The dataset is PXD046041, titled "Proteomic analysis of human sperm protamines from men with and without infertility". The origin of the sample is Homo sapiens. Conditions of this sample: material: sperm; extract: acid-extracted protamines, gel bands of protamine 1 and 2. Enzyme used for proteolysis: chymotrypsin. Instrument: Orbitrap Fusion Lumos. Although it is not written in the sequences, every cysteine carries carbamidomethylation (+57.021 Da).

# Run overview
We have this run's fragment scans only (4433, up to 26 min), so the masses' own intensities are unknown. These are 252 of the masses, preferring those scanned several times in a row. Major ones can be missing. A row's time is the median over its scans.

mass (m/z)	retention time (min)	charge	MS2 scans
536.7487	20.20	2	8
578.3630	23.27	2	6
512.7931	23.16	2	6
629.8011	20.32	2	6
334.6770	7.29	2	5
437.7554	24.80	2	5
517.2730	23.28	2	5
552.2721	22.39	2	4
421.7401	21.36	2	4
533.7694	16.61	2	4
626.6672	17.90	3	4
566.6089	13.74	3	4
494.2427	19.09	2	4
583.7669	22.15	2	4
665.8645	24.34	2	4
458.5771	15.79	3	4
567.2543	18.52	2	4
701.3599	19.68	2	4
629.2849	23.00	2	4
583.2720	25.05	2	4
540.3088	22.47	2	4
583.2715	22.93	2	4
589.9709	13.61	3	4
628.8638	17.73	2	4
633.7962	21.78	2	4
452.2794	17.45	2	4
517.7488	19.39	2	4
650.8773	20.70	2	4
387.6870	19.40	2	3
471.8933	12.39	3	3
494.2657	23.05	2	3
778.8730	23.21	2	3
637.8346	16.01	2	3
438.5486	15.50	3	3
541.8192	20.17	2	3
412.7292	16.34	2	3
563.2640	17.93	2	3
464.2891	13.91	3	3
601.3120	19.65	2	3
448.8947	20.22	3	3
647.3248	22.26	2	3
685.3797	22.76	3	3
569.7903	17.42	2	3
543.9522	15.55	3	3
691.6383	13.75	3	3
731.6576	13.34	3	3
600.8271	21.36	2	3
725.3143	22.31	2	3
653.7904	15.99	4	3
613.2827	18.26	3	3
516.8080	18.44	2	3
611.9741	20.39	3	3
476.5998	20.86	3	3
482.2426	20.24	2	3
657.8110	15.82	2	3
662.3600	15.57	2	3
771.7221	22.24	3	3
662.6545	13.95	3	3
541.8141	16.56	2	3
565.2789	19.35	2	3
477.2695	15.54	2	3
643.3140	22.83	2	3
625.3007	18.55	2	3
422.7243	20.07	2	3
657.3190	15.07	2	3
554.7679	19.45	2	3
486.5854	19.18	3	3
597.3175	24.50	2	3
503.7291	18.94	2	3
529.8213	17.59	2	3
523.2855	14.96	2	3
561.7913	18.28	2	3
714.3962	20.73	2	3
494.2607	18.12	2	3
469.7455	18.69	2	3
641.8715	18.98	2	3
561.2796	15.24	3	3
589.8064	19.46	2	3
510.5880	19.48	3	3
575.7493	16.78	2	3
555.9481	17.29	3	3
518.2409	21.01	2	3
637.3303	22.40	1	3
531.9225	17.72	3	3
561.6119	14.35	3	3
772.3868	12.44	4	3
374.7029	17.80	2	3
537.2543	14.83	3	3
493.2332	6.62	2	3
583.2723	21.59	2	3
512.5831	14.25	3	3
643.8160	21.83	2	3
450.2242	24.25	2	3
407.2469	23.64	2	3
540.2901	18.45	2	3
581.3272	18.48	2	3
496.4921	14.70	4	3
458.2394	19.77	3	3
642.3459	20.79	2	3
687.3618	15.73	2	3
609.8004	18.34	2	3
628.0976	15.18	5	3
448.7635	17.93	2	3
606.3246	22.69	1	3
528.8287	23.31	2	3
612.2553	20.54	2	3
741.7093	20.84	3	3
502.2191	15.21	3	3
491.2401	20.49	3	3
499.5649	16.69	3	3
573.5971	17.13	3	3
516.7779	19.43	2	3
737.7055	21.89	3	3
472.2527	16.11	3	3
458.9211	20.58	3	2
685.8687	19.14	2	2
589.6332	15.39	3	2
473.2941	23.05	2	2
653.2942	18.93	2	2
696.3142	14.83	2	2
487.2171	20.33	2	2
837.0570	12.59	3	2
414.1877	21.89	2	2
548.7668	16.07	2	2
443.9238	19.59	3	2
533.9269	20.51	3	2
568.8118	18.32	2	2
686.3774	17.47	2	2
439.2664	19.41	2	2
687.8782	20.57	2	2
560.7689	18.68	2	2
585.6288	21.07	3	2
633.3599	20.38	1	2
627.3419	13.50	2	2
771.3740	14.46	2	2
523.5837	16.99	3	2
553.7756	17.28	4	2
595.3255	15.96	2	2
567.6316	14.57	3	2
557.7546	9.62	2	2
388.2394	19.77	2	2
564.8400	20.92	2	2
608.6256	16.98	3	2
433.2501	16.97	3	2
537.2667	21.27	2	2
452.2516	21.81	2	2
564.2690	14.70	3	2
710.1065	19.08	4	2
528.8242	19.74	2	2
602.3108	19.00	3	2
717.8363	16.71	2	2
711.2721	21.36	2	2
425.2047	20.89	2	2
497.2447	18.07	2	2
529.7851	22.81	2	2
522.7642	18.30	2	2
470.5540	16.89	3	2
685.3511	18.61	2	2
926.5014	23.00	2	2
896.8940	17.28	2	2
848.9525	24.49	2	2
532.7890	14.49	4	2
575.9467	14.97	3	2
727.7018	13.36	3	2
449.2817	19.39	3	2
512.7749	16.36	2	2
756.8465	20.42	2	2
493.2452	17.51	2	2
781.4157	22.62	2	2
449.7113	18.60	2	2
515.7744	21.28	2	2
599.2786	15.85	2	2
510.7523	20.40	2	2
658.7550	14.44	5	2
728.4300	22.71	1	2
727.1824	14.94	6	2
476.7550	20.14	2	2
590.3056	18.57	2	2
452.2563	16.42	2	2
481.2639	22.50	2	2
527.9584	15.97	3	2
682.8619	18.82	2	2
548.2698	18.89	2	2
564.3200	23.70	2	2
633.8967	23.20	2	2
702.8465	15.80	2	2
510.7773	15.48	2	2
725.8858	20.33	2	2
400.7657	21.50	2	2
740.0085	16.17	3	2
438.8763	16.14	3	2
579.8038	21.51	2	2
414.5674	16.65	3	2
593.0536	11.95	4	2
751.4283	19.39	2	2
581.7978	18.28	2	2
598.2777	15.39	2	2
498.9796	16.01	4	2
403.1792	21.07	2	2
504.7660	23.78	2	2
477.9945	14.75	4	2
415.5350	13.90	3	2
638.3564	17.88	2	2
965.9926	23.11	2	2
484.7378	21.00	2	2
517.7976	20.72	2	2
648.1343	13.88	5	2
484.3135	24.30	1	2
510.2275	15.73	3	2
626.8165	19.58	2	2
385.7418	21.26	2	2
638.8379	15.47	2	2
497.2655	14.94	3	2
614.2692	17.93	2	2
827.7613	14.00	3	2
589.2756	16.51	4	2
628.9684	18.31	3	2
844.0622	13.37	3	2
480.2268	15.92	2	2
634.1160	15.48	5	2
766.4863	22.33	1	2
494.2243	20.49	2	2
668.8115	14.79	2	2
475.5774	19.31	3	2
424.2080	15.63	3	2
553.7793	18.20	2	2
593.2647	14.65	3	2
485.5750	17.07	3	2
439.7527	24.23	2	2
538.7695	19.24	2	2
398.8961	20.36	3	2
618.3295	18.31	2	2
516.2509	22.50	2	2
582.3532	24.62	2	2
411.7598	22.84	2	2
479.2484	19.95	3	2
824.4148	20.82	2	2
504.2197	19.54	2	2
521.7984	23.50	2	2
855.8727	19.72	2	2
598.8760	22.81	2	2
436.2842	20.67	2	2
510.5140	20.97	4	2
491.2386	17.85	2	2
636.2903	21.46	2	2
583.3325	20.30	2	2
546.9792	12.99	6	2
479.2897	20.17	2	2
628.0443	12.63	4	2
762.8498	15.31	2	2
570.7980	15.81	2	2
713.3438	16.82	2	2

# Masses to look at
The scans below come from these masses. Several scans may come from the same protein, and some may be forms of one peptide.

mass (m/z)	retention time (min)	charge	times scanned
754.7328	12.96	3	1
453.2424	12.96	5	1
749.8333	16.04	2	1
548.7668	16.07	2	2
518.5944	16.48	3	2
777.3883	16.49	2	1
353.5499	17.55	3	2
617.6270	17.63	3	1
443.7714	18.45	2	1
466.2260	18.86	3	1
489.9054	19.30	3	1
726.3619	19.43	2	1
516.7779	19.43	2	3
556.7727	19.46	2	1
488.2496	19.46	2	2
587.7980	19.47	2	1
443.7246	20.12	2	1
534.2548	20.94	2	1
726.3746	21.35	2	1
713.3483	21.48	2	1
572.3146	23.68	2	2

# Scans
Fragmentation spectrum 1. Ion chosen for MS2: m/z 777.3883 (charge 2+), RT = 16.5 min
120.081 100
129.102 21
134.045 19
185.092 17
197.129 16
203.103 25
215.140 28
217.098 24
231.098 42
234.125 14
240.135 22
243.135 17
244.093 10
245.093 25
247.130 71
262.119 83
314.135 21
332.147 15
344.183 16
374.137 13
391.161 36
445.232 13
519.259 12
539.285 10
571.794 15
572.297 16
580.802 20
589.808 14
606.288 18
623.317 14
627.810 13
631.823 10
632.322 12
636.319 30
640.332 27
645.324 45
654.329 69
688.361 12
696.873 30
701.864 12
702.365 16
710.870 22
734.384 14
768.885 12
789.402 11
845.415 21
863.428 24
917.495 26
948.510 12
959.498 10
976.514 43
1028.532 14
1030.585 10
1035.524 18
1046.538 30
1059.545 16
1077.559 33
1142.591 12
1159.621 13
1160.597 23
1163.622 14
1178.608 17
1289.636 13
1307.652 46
Best hit: FNEKSKELTTEID
Posterior probability: 99%
Peak annotations: 134.05: y1, 247.13: y2, 1035.52: y9, 1163.62: y10, 262.12: b2, 391.16: b3, 519.26: b4, 606.29: b5, 734.38: b6, 863.43: b7, 976.51: b8, 1077.56: b9, 539.29: b9(2+), 1178.61: b10, 589.81: b10(2+), 1307.65: b11, 654.33: b11(2+), 710.87: b12(2+), 245.09: b2-NH3, 374.14: b3-NH3, 845.42: b7-H2O, 1059.55: b9-H2O, 1160.60: b10-H2O, 580.80: b10-H2O(2+), 1289.64: b11-H2O, 645.32: b11-H2O(2+), 701.86: b12-H2O(2+), 702.37: b12-NH3(2+), 234.13: a2, 185.09: int TT-H2O, 197.13: int LT-H2O, 203.10: int TT, 215.14: int LT, 231.10: int TE, 243.14: int EL, 244.09: int NE, 314.14: int TTE-H2O, 332.15: int TTE, 344.18: int ELT, 445.23: int ELTT, 120.08: imm(F)

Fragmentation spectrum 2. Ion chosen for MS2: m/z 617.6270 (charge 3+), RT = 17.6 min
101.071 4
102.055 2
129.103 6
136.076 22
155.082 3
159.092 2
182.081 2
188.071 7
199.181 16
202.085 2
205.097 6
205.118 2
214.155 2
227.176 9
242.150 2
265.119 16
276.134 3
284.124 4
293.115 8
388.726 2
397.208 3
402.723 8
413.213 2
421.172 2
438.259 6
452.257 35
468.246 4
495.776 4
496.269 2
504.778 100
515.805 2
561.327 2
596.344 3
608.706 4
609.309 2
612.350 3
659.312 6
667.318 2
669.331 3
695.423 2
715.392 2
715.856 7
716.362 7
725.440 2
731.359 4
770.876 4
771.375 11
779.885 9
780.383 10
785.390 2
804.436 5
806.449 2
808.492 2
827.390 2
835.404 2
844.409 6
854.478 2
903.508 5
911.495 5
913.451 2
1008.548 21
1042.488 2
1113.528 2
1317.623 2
Best hit: YEQLAEQNRKDAEAW
Posterior probability: 90%
Peak annotations: 205.10: y1, 276.13: y2, 1317.62: y11, 659.31: y11(2+), 715.86: y12(2+), 779.89: y13(2+), 844.41: y14(2+), 293.12: b2, 421.17: b3, 770.88: y13-H2O(2+), 771.38: y13-NH3(2+), 835.40: y14-H2O(2+), 265.12: a2, 101.07: imm(Q), 102.06: imm(E), 136.08: imm(Y), 159.09: imm(W), 716.36: y12(2+) M+1, 780.38: y13(2+) M+1

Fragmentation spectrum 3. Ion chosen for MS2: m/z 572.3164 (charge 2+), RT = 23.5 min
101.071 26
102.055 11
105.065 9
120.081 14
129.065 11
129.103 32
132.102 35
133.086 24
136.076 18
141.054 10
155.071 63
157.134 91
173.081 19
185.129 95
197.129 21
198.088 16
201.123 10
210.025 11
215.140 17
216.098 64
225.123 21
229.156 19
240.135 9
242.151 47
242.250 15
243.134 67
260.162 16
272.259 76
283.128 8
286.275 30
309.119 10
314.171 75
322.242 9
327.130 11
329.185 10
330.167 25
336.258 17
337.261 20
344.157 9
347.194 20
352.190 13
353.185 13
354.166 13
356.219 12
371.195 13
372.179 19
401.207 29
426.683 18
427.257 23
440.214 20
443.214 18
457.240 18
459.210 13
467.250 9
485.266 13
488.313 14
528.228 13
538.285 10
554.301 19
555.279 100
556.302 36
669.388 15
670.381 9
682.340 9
Best hit: ALEIELQSQL
Posterior probability: 99%
Peak annotations: 132.10: y1, 260.16: y2, 347.19: y3, 185.13: b2, 314.17: b3, 427.26: b4, 556.30: b5, 669.39: b6, 242.15: y2-H2O, 243.13: y2-NH3, 329.19: y3-H2O, 330.17: y3-NH3, 457.24: y4-H2O, 538.29: b5-H2O, 157.13: a2, 344.16: int QSQ, 353.19: int ELQ-H2O, 354.17: int EIE-H2O, 356.22: int LEI, 371.20: int ELQ, 372.18: int EIE, 485.27: int LEIE, 101.07: imm(Q), 102.06: imm(E)

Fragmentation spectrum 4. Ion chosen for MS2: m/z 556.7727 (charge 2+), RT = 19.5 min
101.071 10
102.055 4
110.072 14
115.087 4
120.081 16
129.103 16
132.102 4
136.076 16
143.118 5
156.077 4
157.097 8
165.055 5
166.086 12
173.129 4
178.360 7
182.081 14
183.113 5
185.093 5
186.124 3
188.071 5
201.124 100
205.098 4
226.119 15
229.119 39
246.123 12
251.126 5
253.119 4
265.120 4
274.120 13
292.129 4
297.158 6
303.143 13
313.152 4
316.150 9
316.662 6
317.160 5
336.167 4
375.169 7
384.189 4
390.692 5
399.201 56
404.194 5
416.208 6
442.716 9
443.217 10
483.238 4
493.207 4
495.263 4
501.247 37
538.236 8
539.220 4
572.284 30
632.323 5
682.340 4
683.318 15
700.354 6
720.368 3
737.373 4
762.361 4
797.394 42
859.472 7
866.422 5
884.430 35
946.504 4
Best hit: DISPQAPTHF
Posterior probability: 99%
Peak annotations: 166.09: y1, 303.14: y2, 404.19: y3, 501.25: y4, 572.28: y5, 797.39: y7, 399.20: y7(2+), 884.43: y8, 442.72: y8(2+), 229.12: b2, 316.15: b3, 483.24: y4-H2O, 683.32: y6-NH3, 390.69: y7-NH3(2+), 866.42: y8-H2O, 201.12: a2, 157.10: int SP-CO, 185.09: int SP, 226.12: int PQ, 297.16: int PQA, 313.15: int SPQ, 336.17: int PTH, 384.19: int SPQA, 101.07: imm(Q), 110.07: imm(H), 120.08: imm(F), 443.22: y8(2+) M+1

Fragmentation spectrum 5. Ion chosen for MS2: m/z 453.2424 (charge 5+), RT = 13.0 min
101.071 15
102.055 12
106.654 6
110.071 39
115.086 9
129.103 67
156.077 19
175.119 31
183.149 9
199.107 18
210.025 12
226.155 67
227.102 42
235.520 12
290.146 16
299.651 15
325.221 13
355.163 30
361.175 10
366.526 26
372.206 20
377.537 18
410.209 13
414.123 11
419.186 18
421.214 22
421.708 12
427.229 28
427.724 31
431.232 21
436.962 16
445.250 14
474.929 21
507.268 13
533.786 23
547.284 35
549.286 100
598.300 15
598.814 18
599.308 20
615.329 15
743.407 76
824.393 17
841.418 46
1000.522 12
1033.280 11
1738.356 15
Best hit: KRDQSPEPKVPEQPVKEDR
Posterior probability: 99%
Peak annotations: 175.12: y1, 290.15: y2, 419.19: y3, 547.28: y4, 743.41: y6, 372.21: y6(2+), 549.29: y9(2+), 366.53: y9(3+), 598.81: y10(2+), 615.33: b5, 841.42: b7, 421.21: b7(2+), 533.79: b9(2+), 507.27: b13(3+), 427.23: y7-H2O(2+), 427.72: y7-NH3(2+), 598.30: b5-NH3, 299.65: b5-NH3(2+), 824.39: b7-NH3, 199.11: int PE-CO, 226.16: int PK, 227.10: int PE, 325.22: int PKV, 355.16: int PEQ, 101.07: imm(Q), 102.06: imm(E)

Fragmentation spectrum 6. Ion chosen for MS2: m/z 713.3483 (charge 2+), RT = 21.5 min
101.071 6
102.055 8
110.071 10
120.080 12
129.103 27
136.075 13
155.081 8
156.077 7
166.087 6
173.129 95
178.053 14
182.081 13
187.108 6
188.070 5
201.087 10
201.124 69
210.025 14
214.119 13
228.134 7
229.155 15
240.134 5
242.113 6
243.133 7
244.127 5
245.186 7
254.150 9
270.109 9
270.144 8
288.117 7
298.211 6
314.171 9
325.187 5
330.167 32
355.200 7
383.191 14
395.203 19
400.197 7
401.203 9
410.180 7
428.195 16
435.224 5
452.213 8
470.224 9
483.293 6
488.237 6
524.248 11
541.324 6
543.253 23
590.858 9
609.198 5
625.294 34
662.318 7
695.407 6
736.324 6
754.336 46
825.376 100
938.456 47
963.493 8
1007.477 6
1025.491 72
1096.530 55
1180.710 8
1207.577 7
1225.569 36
Best hit: SLEASLAETEGRY
Posterior probability: 99%
Peak annotations: 182.08: y1, 395.20: y3, 524.25: y4, 625.29: y5, 754.34: y6, 825.38: y7, 938.46: y8, 1025.49: y9, 1096.53: y10, 1225.57: y11, 201.12: b2, 330.17: b3, 401.20: b4, 488.24: b5, 736.32: y6-H2O, 1007.48: y9-H2O, 383.19: b4-H2O, 470.22: b5-H2O, 173.13: a2, 201.09: int EA, 243.13: int LE, 270.11: int EAS-H2O, 288.12: int EAS, 314.17: int LEA, 102.06: imm(E), 136.08: imm(Y)

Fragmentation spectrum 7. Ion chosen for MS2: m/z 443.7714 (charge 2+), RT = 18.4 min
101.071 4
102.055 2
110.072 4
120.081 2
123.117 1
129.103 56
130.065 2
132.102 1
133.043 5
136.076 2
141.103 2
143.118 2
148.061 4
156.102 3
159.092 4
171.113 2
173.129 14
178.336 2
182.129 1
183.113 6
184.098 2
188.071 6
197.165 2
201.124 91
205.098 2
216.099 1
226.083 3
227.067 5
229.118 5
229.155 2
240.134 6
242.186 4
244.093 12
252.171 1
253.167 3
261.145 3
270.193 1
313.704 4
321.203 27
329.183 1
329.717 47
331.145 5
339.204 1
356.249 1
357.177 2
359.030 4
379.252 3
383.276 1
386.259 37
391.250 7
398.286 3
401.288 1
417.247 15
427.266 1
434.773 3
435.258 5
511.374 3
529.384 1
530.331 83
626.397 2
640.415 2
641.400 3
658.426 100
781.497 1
Best hit: DIKIRLE
Posterior probability: 99%
Peak annotations: 148.06: y1, 261.15: y2, 417.25: y3, 530.33: y4, 658.43: y5, 329.72: y5(2+), 386.26: y6(2+), 229.12: b2, 626.40: b5, 313.70: b5(2+), 640.42: y5-H2O, 641.40: y5-NH3, 321.20: y5-NH3(2+), 339.20: b3-H2O, 201.12: a2, 435.26: precursor-NH3(2+), 242.19: int IK, 270.19: int IR, 383.28: int IRL, 398.29: int KIR, 511.37: int IKIR, 102.06: imm(E)

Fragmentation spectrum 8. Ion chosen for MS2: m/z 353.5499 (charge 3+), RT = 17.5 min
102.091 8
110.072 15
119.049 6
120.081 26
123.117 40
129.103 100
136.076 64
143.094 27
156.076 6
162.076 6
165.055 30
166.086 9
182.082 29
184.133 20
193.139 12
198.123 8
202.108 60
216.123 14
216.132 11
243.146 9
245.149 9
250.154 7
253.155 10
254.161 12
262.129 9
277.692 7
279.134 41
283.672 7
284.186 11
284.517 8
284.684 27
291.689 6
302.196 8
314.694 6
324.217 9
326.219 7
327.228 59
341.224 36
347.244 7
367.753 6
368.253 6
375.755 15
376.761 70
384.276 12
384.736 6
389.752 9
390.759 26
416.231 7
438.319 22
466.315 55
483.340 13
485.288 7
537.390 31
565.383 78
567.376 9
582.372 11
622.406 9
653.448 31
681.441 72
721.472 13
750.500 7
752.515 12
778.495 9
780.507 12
Best hit: SKPRLVVPY
Posterior probability: 99%
Peak annotations: 182.08: y1, 279.13: y2, 216.13: b2, 582.37: b5, 291.69: b5(2+), 681.44: b6, 341.22: b6(2+), 780.51: b7, 390.76: b7(2+), 198.12: b2-H2O, 653.45: a6, 752.52: a7, 466.32: int PRLV, 565.38: int PRLVV, 136.08: imm(Y)

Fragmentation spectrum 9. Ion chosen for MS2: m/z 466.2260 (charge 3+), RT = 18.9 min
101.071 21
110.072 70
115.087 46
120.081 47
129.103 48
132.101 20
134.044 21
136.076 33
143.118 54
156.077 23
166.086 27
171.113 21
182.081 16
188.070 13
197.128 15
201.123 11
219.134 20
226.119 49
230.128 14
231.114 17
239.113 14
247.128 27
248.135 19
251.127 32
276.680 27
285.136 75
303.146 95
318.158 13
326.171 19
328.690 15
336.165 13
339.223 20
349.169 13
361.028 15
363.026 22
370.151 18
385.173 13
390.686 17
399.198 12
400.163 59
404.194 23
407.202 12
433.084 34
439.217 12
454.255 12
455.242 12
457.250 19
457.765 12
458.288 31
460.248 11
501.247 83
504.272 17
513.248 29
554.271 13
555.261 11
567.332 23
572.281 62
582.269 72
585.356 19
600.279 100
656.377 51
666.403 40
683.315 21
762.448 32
Relative to scan 4, this peptide measures about 284.13 Da heavier. Recurring here: scan 4's y1, y2, y3, y4, y5 and y7(2+). Shifted by that mass: that scan's b2 to 513.25 (b4 here), b3 to 600.28 (b5 here).
Best hit: FHDISPQAPTHF
Posterior probability: 99%
Peak annotations: 166.09: y1, 303.15: y2, 404.19: y3, 501.25: y4, 251.13: y4(2+), 572.28: y5, 399.20: y7(2+), 285.14: b2, 400.16: b3, 513.25: b4, 600.28: b5, 349.17: b6(2+), 554.27: y5-H2O, 683.32: y6-NH3, 390.69: y7-NH3(2+), 582.27: b5-H2O, 201.12: int IS, 226.12: int PQ, 239.11: int TH, 318.16: int PTH-H2O, 336.17: int PTH, 407.20: int APTH, 101.07: imm(Q), 110.07: imm(H), 120.08: imm(F)

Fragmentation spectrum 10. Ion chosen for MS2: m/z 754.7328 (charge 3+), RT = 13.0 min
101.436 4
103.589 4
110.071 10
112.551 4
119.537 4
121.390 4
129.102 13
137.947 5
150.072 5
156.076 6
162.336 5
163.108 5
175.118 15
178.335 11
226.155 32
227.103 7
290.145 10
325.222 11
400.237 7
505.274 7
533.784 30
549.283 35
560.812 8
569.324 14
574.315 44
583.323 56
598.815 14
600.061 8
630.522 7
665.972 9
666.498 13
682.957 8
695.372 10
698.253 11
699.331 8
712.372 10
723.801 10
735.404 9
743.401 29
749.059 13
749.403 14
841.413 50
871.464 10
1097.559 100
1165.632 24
The same neutral mass as scan 5, at another charge and at about the same time. The peaks in common include that scan's b7, b9(2+), y1, y2, y6, y9(2+) and y10(2+).
Best hit: KRDQSPEPKVPEQPVKEDR
Posterior probability: 99%
Peak annotations: 175.12: y1, 290.15: y2, 743.40: y6, 871.46: y7, 1097.56: y9, 549.28: y9(2+), 598.82: y10(2+), 712.37: b6, 841.41: b7, 533.78: b9(2+), 1165.63: b10, 583.32: b10(2+), 574.32: b10-H2O(2+), 749.06: precursor-NH3(3+), 226.16: int PK, 227.10: int PE, 325.22: int PKV

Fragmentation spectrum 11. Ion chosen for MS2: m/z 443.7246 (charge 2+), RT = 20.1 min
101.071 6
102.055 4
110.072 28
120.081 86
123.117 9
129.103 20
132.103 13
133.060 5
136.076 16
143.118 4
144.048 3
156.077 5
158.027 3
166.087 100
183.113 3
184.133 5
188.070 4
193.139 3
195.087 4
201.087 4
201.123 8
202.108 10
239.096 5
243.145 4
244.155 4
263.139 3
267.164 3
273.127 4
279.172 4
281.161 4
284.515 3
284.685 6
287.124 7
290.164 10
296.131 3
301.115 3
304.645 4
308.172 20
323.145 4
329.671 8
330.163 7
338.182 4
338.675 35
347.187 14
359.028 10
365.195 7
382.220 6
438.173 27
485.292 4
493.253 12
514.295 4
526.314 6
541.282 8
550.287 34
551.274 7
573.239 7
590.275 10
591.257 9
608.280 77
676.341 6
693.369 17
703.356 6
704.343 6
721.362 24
Best hit: GLHGQDLF
Posterior probability: 99%
Peak annotations: 166.09: y1, 279.17: y2, 308.17: b3, 365.20: b4, 493.25: b5, 608.28: b6, 304.65: b6(2+), 721.36: b7, 290.16: b3-H2O, 347.19: b4-H2O, 590.28: b6-H2O, 591.26: b6-NH3, 296.13: b6-NH3(2+), 703.36: b7-H2O, 704.34: b7-NH3, 143.12: a2, 693.37: a7, 195.09: int HG, 301.12: int GQD, 323.15: int HGQ, 438.17: int HGQD, 101.07: imm(Q), 110.07: imm(H), 120.08: imm(F)

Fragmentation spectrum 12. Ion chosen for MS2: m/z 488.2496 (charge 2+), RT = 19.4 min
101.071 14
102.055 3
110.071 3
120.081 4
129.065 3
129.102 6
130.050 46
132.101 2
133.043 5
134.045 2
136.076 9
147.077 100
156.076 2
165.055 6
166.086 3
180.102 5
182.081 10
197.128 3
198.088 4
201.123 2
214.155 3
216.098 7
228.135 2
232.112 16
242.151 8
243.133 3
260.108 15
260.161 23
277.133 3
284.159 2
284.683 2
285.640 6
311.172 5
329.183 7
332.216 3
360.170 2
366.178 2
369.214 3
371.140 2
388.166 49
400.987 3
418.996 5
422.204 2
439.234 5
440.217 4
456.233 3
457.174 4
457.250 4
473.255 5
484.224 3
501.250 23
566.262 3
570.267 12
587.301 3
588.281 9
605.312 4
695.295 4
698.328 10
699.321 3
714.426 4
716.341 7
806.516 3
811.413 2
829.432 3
Best hit: CVQLSQIQ
Posterior probability: 99%
Peak annotations: 147.08: y1, 260.16: y2, 260.11: b2, 388.17: b3, 501.25: b4, 588.28: b5, 716.34: b6, 829.43: b7, 129.07: y1-H2O, 130.05: y1-NH3, 242.15: y2-H2O, 243.13: y2-NH3, 371.14: b3-NH3, 484.22: b4-NH3, 570.27: b5-H2O, 698.33: b6-H2O, 699.32: b6-NH3, 811.41: b7-H2O, 133.04: a1, 232.11: a2, 360.17: a3, 473.26: a4, 198.09: int SQ-H2O, 201.12: int LS, 216.10: int SQ, 228.14: int VQ, 311.17: int QLS-H2O, 329.18: int QLS, 101.07: imm(Q)

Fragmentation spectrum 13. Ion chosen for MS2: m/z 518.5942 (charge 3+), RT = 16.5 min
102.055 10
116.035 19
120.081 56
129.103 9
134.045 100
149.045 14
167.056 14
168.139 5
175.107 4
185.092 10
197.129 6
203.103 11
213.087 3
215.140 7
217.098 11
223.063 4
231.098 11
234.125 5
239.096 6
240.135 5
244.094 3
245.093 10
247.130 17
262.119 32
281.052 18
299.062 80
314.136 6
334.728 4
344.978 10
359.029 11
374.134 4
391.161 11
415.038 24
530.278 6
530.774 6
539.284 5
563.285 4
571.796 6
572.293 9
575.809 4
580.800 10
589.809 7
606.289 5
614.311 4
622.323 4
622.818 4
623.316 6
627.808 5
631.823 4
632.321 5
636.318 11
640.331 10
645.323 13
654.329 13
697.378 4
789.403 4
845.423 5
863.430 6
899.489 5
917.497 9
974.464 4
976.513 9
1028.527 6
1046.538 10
Same neutral mass as scan 1, in a different charge state and at about the same time. Recurring here: scan 1's b5, b7, b8, b9(2+), b10(2+), b11(2+), y1 and y2.
Best hit: FNEKSKELTTEID
Posterior probability: 99%
Peak annotations: 134.05: y1, 247.13: y2, 262.12: b2, 391.16: b3, 606.29: b5, 863.43: b7, 976.51: b8, 539.28: b9(2+), 589.81: b10(2+), 654.33: b11(2+), 116.04: y1-H2O, 245.09: b2-NH3, 374.13: b3-NH3, 845.42: b7-H2O, 530.28: b9-H2O(2+), 530.77: b9-NH3(2+), 580.80: b10-H2O(2+), 645.32: b11-H2O(2+), 234.13: a2, 175.11: int TT-CO, 185.09: int TT-H2O, 197.13: int LT-H2O, 203.10: int TT, 213.09: int TE-H2O, 215.14: int LT, 231.10: int TE, 244.09: int NE, 102.06: imm(E), 120.08: imm(F)

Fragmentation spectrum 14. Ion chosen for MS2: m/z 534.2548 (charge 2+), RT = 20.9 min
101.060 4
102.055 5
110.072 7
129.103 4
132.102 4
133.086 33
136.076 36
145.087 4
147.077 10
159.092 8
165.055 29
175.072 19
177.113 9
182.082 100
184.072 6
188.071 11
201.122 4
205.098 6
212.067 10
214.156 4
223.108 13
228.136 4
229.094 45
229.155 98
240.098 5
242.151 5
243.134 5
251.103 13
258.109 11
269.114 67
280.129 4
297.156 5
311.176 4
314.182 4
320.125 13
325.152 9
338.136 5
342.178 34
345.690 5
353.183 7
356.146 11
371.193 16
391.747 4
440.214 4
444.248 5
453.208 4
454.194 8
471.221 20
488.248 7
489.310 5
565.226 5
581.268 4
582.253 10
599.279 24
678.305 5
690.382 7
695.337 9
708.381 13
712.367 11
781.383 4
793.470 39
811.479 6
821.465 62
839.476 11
Best hit: NNIEQISSY
Posterior probability: 99%
Peak annotations: 182.08: y1, 269.11: y2, 356.15: y3, 229.09: b2, 342.18: b3, 471.22: b4, 599.28: b5, 712.37: b6, 251.10: y2-H2O, 338.14: y3-H2O, 212.07: b2-NH3, 325.15: b3-NH3, 453.21: b4-H2O, 454.19: b4-NH3, 581.27: b5-H2O, 582.25: b5-NH3, 695.34: b6-NH3, 781.38: b7-H2O, 314.18: a3, 147.08: int SS-CO, 175.07: int SS, 214.16: int QI-CO, 228.14: int NI, 240.10: int EQ-H2O, 242.15: int QI, 243.13: int IE, 258.11: int EQ, 353.18: int IEQ-H2O, 371.19: int IEQ, 102.06: imm(E), 136.08: imm(Y)

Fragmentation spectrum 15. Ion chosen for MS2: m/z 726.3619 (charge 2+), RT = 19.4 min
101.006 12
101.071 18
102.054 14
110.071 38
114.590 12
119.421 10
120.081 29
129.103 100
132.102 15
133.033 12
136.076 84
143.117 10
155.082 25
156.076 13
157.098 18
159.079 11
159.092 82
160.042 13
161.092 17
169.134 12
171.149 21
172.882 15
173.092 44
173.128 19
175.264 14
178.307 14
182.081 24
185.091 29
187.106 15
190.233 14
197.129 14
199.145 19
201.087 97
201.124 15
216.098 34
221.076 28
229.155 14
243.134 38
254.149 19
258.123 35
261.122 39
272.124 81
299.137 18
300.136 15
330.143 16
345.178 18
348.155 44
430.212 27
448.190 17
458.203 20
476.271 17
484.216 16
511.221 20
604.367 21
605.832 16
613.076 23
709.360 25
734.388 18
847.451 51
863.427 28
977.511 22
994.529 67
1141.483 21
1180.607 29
Best hit: AEAWFNEKSKEL
Posterior probability: 99%
Peak annotations: 132.10: y1, 476.27: y4, 604.37: y5, 847.45: y7, 994.53: y8, 1180.61: y9, 201.09: b2, 272.12: b3, 458.20: b4, 243.13: y2-H2O, 173.09: a2, 430.21: a4, 345.18: int EKS, 102.05: imm(E), 120.08: imm(F), 159.09: imm(W)

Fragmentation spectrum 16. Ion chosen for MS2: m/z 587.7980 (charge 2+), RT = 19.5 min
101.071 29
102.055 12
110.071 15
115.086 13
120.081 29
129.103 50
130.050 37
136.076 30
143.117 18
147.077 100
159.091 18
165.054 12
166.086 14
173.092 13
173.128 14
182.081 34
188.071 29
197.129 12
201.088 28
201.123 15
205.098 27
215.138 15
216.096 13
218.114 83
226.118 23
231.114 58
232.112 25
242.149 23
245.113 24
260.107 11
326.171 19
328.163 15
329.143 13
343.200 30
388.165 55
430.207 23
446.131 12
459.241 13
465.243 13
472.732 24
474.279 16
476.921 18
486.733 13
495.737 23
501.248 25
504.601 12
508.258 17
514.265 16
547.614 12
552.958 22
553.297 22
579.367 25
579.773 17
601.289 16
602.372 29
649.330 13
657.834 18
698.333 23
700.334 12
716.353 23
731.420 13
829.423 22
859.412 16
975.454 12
Compared with scan 12, the neutral mass is about 199.10 Da heavier. Shared peaks include that scan's b2, b3, b4, b7 and y1.
Best hit: CVQLSQIQAQ
Posterior probability: 99%
Peak annotations: 147.08: y1, 218.11: y2, 260.11: b2, 388.17: b3, 501.25: b4, 829.42: b7, 130.05: y1-NH3, 201.09: y2-NH3, 328.16: y3-H2O, 329.14: y3-NH3, 698.33: b6-H2O, 232.11: a2, 101.07: imm(Q)

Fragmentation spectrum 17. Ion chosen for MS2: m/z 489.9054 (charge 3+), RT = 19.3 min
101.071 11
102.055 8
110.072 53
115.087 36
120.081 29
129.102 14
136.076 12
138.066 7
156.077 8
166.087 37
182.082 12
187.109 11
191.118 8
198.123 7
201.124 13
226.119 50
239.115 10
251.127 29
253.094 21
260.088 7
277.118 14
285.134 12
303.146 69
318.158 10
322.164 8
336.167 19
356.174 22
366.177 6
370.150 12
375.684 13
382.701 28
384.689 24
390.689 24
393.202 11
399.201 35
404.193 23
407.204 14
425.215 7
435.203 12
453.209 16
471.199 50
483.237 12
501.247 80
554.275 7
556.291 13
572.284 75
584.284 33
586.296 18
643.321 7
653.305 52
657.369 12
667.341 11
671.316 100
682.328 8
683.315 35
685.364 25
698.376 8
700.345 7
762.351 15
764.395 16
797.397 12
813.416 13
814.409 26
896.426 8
Compared with scan 9, the neutral mass is about 71.04 Da heavier. The peaks in common include scan 9's y1, y2, y3, y4, y4(2+), y5 and y7(2+). Moved by the same mass, divided by the ion's charge: that scan's b2 to 356.17 (b3 here), b3 to 471.20 (b4 here), b4 to 584.28 (b5 here), b5 to 671.32 (b6 here), b6(2+) to 384.69 (b7(2+) here).
Best hit: AFHDISPQAPTHF
Posterior probability: 99%
Peak annotations: 166.09: y1, 303.15: y2, 404.19: y3, 501.25: y4, 251.13: y4(2+), 572.28: y5, 700.35: y6, 797.40: y7, 399.20: y7(2+), 356.17: b3, 471.20: b4, 584.28: b5, 671.32: b6, 384.69: b7(2+), 896.43: b8, 285.13: y2-H2O, 483.24: y4-H2O, 554.28: y5-H2O, 682.33: y6-H2O, 683.32: y6-NH3, 390.69: y7-NH3(2+), 653.31: b6-H2O, 375.68: b7-H2O(2+), 191.12: a2, 556.29: a5, 643.32: a6, 198.12: int PQ-CO, 201.12: int IS, 226.12: int PQ, 239.12: int TH, 253.09: int HD, 318.16: int PTH-H2O, 336.17: int PTH, 366.18: int HDI, 407.20: int APTH, 453.21: int HDIS, 101.07: imm(Q), 110.07: imm(H), 120.08: imm(F)

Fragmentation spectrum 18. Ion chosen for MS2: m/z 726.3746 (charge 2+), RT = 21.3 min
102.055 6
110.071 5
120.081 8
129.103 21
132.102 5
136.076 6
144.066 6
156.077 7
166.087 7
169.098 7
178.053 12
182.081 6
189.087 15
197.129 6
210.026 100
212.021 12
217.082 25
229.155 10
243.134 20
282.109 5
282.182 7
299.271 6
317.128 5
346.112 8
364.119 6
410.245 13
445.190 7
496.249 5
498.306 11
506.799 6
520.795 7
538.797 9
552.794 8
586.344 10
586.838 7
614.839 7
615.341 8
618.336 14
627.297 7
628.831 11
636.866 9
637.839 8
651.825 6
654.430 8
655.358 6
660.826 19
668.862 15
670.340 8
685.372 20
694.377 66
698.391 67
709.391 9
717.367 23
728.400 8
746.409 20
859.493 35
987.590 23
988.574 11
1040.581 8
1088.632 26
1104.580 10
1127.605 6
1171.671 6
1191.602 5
Best hit: DTM[Oxidation]TKLRELSEL
Posterior probability: 99%
Peak annotations: 132.10: y1, 746.41: y6, 859.49: y7, 987.59: y8, 1088.63: y9, 618.34: y10(2+), 668.86: y11(2+), 217.08: b2, 364.12: b3, 496.25: b8(2+), 1104.58: b9, 552.79: b9(2+), 1191.60: b10, 660.83: b11(2+), 243.13: y2-H2O, 728.40: y6-H2O, 1171.67: y10-CH4SO, 636.87: y11-CH4SO(2+), 346.11: b3-H2O, 1040.58: b9-CH4SO, 1127.61: b10-CH4SO, 651.83: b11-H2O(2+), 189.09: a2, 694.38: precursor-CH4SO(2+), 717.37: precursor-H2O(2+), 102.06: imm(E)

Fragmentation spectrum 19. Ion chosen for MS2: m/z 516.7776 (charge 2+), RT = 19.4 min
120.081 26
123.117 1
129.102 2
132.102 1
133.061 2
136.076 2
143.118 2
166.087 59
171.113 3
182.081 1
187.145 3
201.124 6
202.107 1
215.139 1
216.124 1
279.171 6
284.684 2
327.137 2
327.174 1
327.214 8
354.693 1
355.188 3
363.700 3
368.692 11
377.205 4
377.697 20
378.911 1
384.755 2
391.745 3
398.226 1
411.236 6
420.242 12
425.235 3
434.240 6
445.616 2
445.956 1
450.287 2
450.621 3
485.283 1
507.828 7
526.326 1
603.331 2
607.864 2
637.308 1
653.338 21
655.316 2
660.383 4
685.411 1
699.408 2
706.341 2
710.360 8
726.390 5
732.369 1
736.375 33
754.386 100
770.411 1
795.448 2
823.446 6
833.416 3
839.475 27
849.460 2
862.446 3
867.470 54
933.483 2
Best hit: VARPGGDTIF
Posterior probability: 99%
Peak annotations: 166.09: y1, 279.17: y2, 706.34: y7, 862.45: y8, 933.48: y9, 171.11: b2, 327.21: b3, 653.34: b7, 327.17: b7(2+), 754.39: b8, 377.70: b8(2+), 867.47: b9, 434.24: b9(2+), 736.38: b8-H2O, 368.69: b8-H2O(2+), 849.46: b9-H2O, 425.24: b9-H2O(2+), 143.12: a2, 726.39: a8, 839.48: a9, 187.15: int TI-CO, 215.14: int TI, 120.08: imm(F)

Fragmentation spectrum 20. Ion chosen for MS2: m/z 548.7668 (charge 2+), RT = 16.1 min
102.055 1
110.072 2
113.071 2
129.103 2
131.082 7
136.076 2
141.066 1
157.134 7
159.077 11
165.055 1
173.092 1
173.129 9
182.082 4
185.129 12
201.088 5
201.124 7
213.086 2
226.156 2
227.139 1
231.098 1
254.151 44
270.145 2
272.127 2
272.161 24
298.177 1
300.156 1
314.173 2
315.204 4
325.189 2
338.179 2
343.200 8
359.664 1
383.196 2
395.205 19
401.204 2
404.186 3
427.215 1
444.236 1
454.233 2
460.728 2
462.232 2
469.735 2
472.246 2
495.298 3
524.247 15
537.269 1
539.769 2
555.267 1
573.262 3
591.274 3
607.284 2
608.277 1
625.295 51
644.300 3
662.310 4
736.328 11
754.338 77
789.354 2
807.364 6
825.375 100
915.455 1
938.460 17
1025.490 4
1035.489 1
Relative to scan 6, this peptide measures about 329.16 Da lighter. Recurring here: scan 6's y1, y3, y4, y5, y6, y7, y8 and y9. Moved by the same mass: that scan's b5 to 159.08 (b2 here).
Best hit: ASLAETEGRY
Posterior probability: 99%
Peak annotations: 182.08: y1, 395.21: y3, 524.25: y4, 625.30: y5, 754.34: y6, 825.38: y7, 938.46: y8, 469.74: y8(2+), 1025.49: y9, 159.08: b2, 272.16: b3, 343.20: b4, 472.25: b5, 915.46: b9, 607.28: y5-H2O, 736.33: y6-H2O, 807.36: y7-H2O, 404.19: y7-H2O(2+), 460.73: y8-H2O(2+), 141.07: b2-H2O, 254.15: b3-H2O, 325.19: b4-H2O, 454.23: b5-H2O, 131.08: a2, 315.20: a4, 539.77: precursor-H2O(2+), 157.13: int LA-CO, 173.09: int AE-CO, 173.13: int SL-CO, 185.13: int LA, 201.09: int AE, 201.12: int SL, 213.09: int ET-H2O, 231.10: int ET, 314.17: int LAE, 401.20: int SLAE, 102.06: imm(E), 136.08: imm(Y)

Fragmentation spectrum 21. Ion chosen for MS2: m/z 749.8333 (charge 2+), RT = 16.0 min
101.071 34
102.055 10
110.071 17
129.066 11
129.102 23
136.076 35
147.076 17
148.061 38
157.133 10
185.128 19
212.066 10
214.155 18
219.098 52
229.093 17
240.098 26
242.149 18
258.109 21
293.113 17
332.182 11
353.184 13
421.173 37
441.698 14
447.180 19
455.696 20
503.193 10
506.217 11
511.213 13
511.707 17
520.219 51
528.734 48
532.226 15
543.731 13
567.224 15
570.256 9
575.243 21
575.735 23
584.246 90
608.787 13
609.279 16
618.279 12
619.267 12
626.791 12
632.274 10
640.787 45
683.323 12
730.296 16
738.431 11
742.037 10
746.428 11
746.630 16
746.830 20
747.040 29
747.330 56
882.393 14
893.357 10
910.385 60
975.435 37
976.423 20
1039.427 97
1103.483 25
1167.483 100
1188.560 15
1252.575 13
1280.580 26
Best hit: NNM[Oxidation]RSQYEQLAE
Posterior probability: 99%
Peak annotations: 148.06: y1, 219.10: y2, 332.18: y3, 229.09: b2, 532.23: b4, 619.27: b5, 747.33: b6, 910.39: b7, 455.70: b7(2+), 1039.43: b8, 520.22: b8(2+), 1167.48: b9, 584.25: b9(2+), 1280.58: b10, 640.79: b10(2+), 1252.58: y10-H2O, 626.79: y10-H2O(2+), 212.07: b2-NH3, 683.32: b6-CH4SO, 730.30: b6-NH3, 893.36: b7-NH3, 447.18: b7-NH3(2+), 975.44: b8-CH4SO, 511.21: b8-H2O(2+), 511.71: b8-NH3(2+), 1103.48: b9-CH4SO, 575.24: b9-H2O(2+), 575.74: b9-NH3(2+), 632.27: b10-NH3(2+), 882.39: a7, 157.13: int LA-CO, 185.13: int LA, 214.16: int QL-CO, 240.10: int EQ-H2O, 242.15: int QL, 258.11: int EQ, 293.11: int YE, 421.17: int QYE, 101.07: imm(Q), 102.06: imm(E), 136.08: imm(Y)

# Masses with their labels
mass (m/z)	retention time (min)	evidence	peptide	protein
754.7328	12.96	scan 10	KRDQSPEPKVPEQPVKEDR	AKAP3
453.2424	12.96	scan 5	KRDQSPEPKVPEQPVKEDR	AKAP3
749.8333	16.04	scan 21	NNM[Oxidation]RSQYEQLAE	KRT10 (or a close relative), a contaminant
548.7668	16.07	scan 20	ASLAETEGRY	KRT10 (or a close relative), a contaminant
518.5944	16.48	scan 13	FNEKSKELTTEID	KRT10 (or a close relative), a contaminant
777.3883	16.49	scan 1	FNEKSKELTTEID	KRT10 (or a close relative), a contaminant
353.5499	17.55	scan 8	SKPRLVVPY	CABYR
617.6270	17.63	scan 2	YEQLAEQNRKDAEAW	KRT10 (or a close relative), a contaminant
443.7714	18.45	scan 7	DIKIRLE	KRT10 (or a close relative), a contaminant
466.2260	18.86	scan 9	FHDISPQAPTHF	HINT1
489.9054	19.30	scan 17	AFHDISPQAPTHF	HINT1
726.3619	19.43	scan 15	AEAWFNEKSKEL	KRT10 (or a close relative), a contaminant
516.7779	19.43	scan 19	VARPGGDTIF	HINT1
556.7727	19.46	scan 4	DISPQAPTHF	HINT1
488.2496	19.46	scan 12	CVQLSQIQ	KRT10 (or a close relative), a contaminant
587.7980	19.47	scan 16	CVQLSQIQAQ	KRT10 (or a close relative), a contaminant
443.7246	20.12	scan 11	GLHGQDLF	ACP3
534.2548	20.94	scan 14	NNIEQISSY	KRT10 (or a close relative), a contaminant
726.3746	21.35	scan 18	DTM[Oxidation]TKLRELSEL	ACP3
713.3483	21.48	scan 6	SLEASLAETEGRY	KRT10 (or a close relative), a contaminant
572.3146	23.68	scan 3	ALEIELQSQL	KRT10 (or a close relative), a contaminant

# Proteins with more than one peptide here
- Scans 1, 2, 3, 6, 7, 12, 13, 14, 15, 16, 20 and 21: 11 peptides of Keratin, type I cytoskeletal 10 (KRT10, P13645), a common contaminant. These scans cover residues 319-361, 374-383, 388-410 and 437-443 of its 584 residues. 2 of the peptides could also come from a close relative.
- Scans 4, 9, 17 and 19: 4 peptides of Adenosine 5'-monophosphoramidase HINT1 (HINT1, P49773). These scans cover residues 10-19 and 40-52 of its 126 residues.
- Scans 11 and 18: 2 peptides of Prostatic acid phosphatase (ACP3, P15309). These scans cover residues 196-203 and 230-241 of its 386 residues.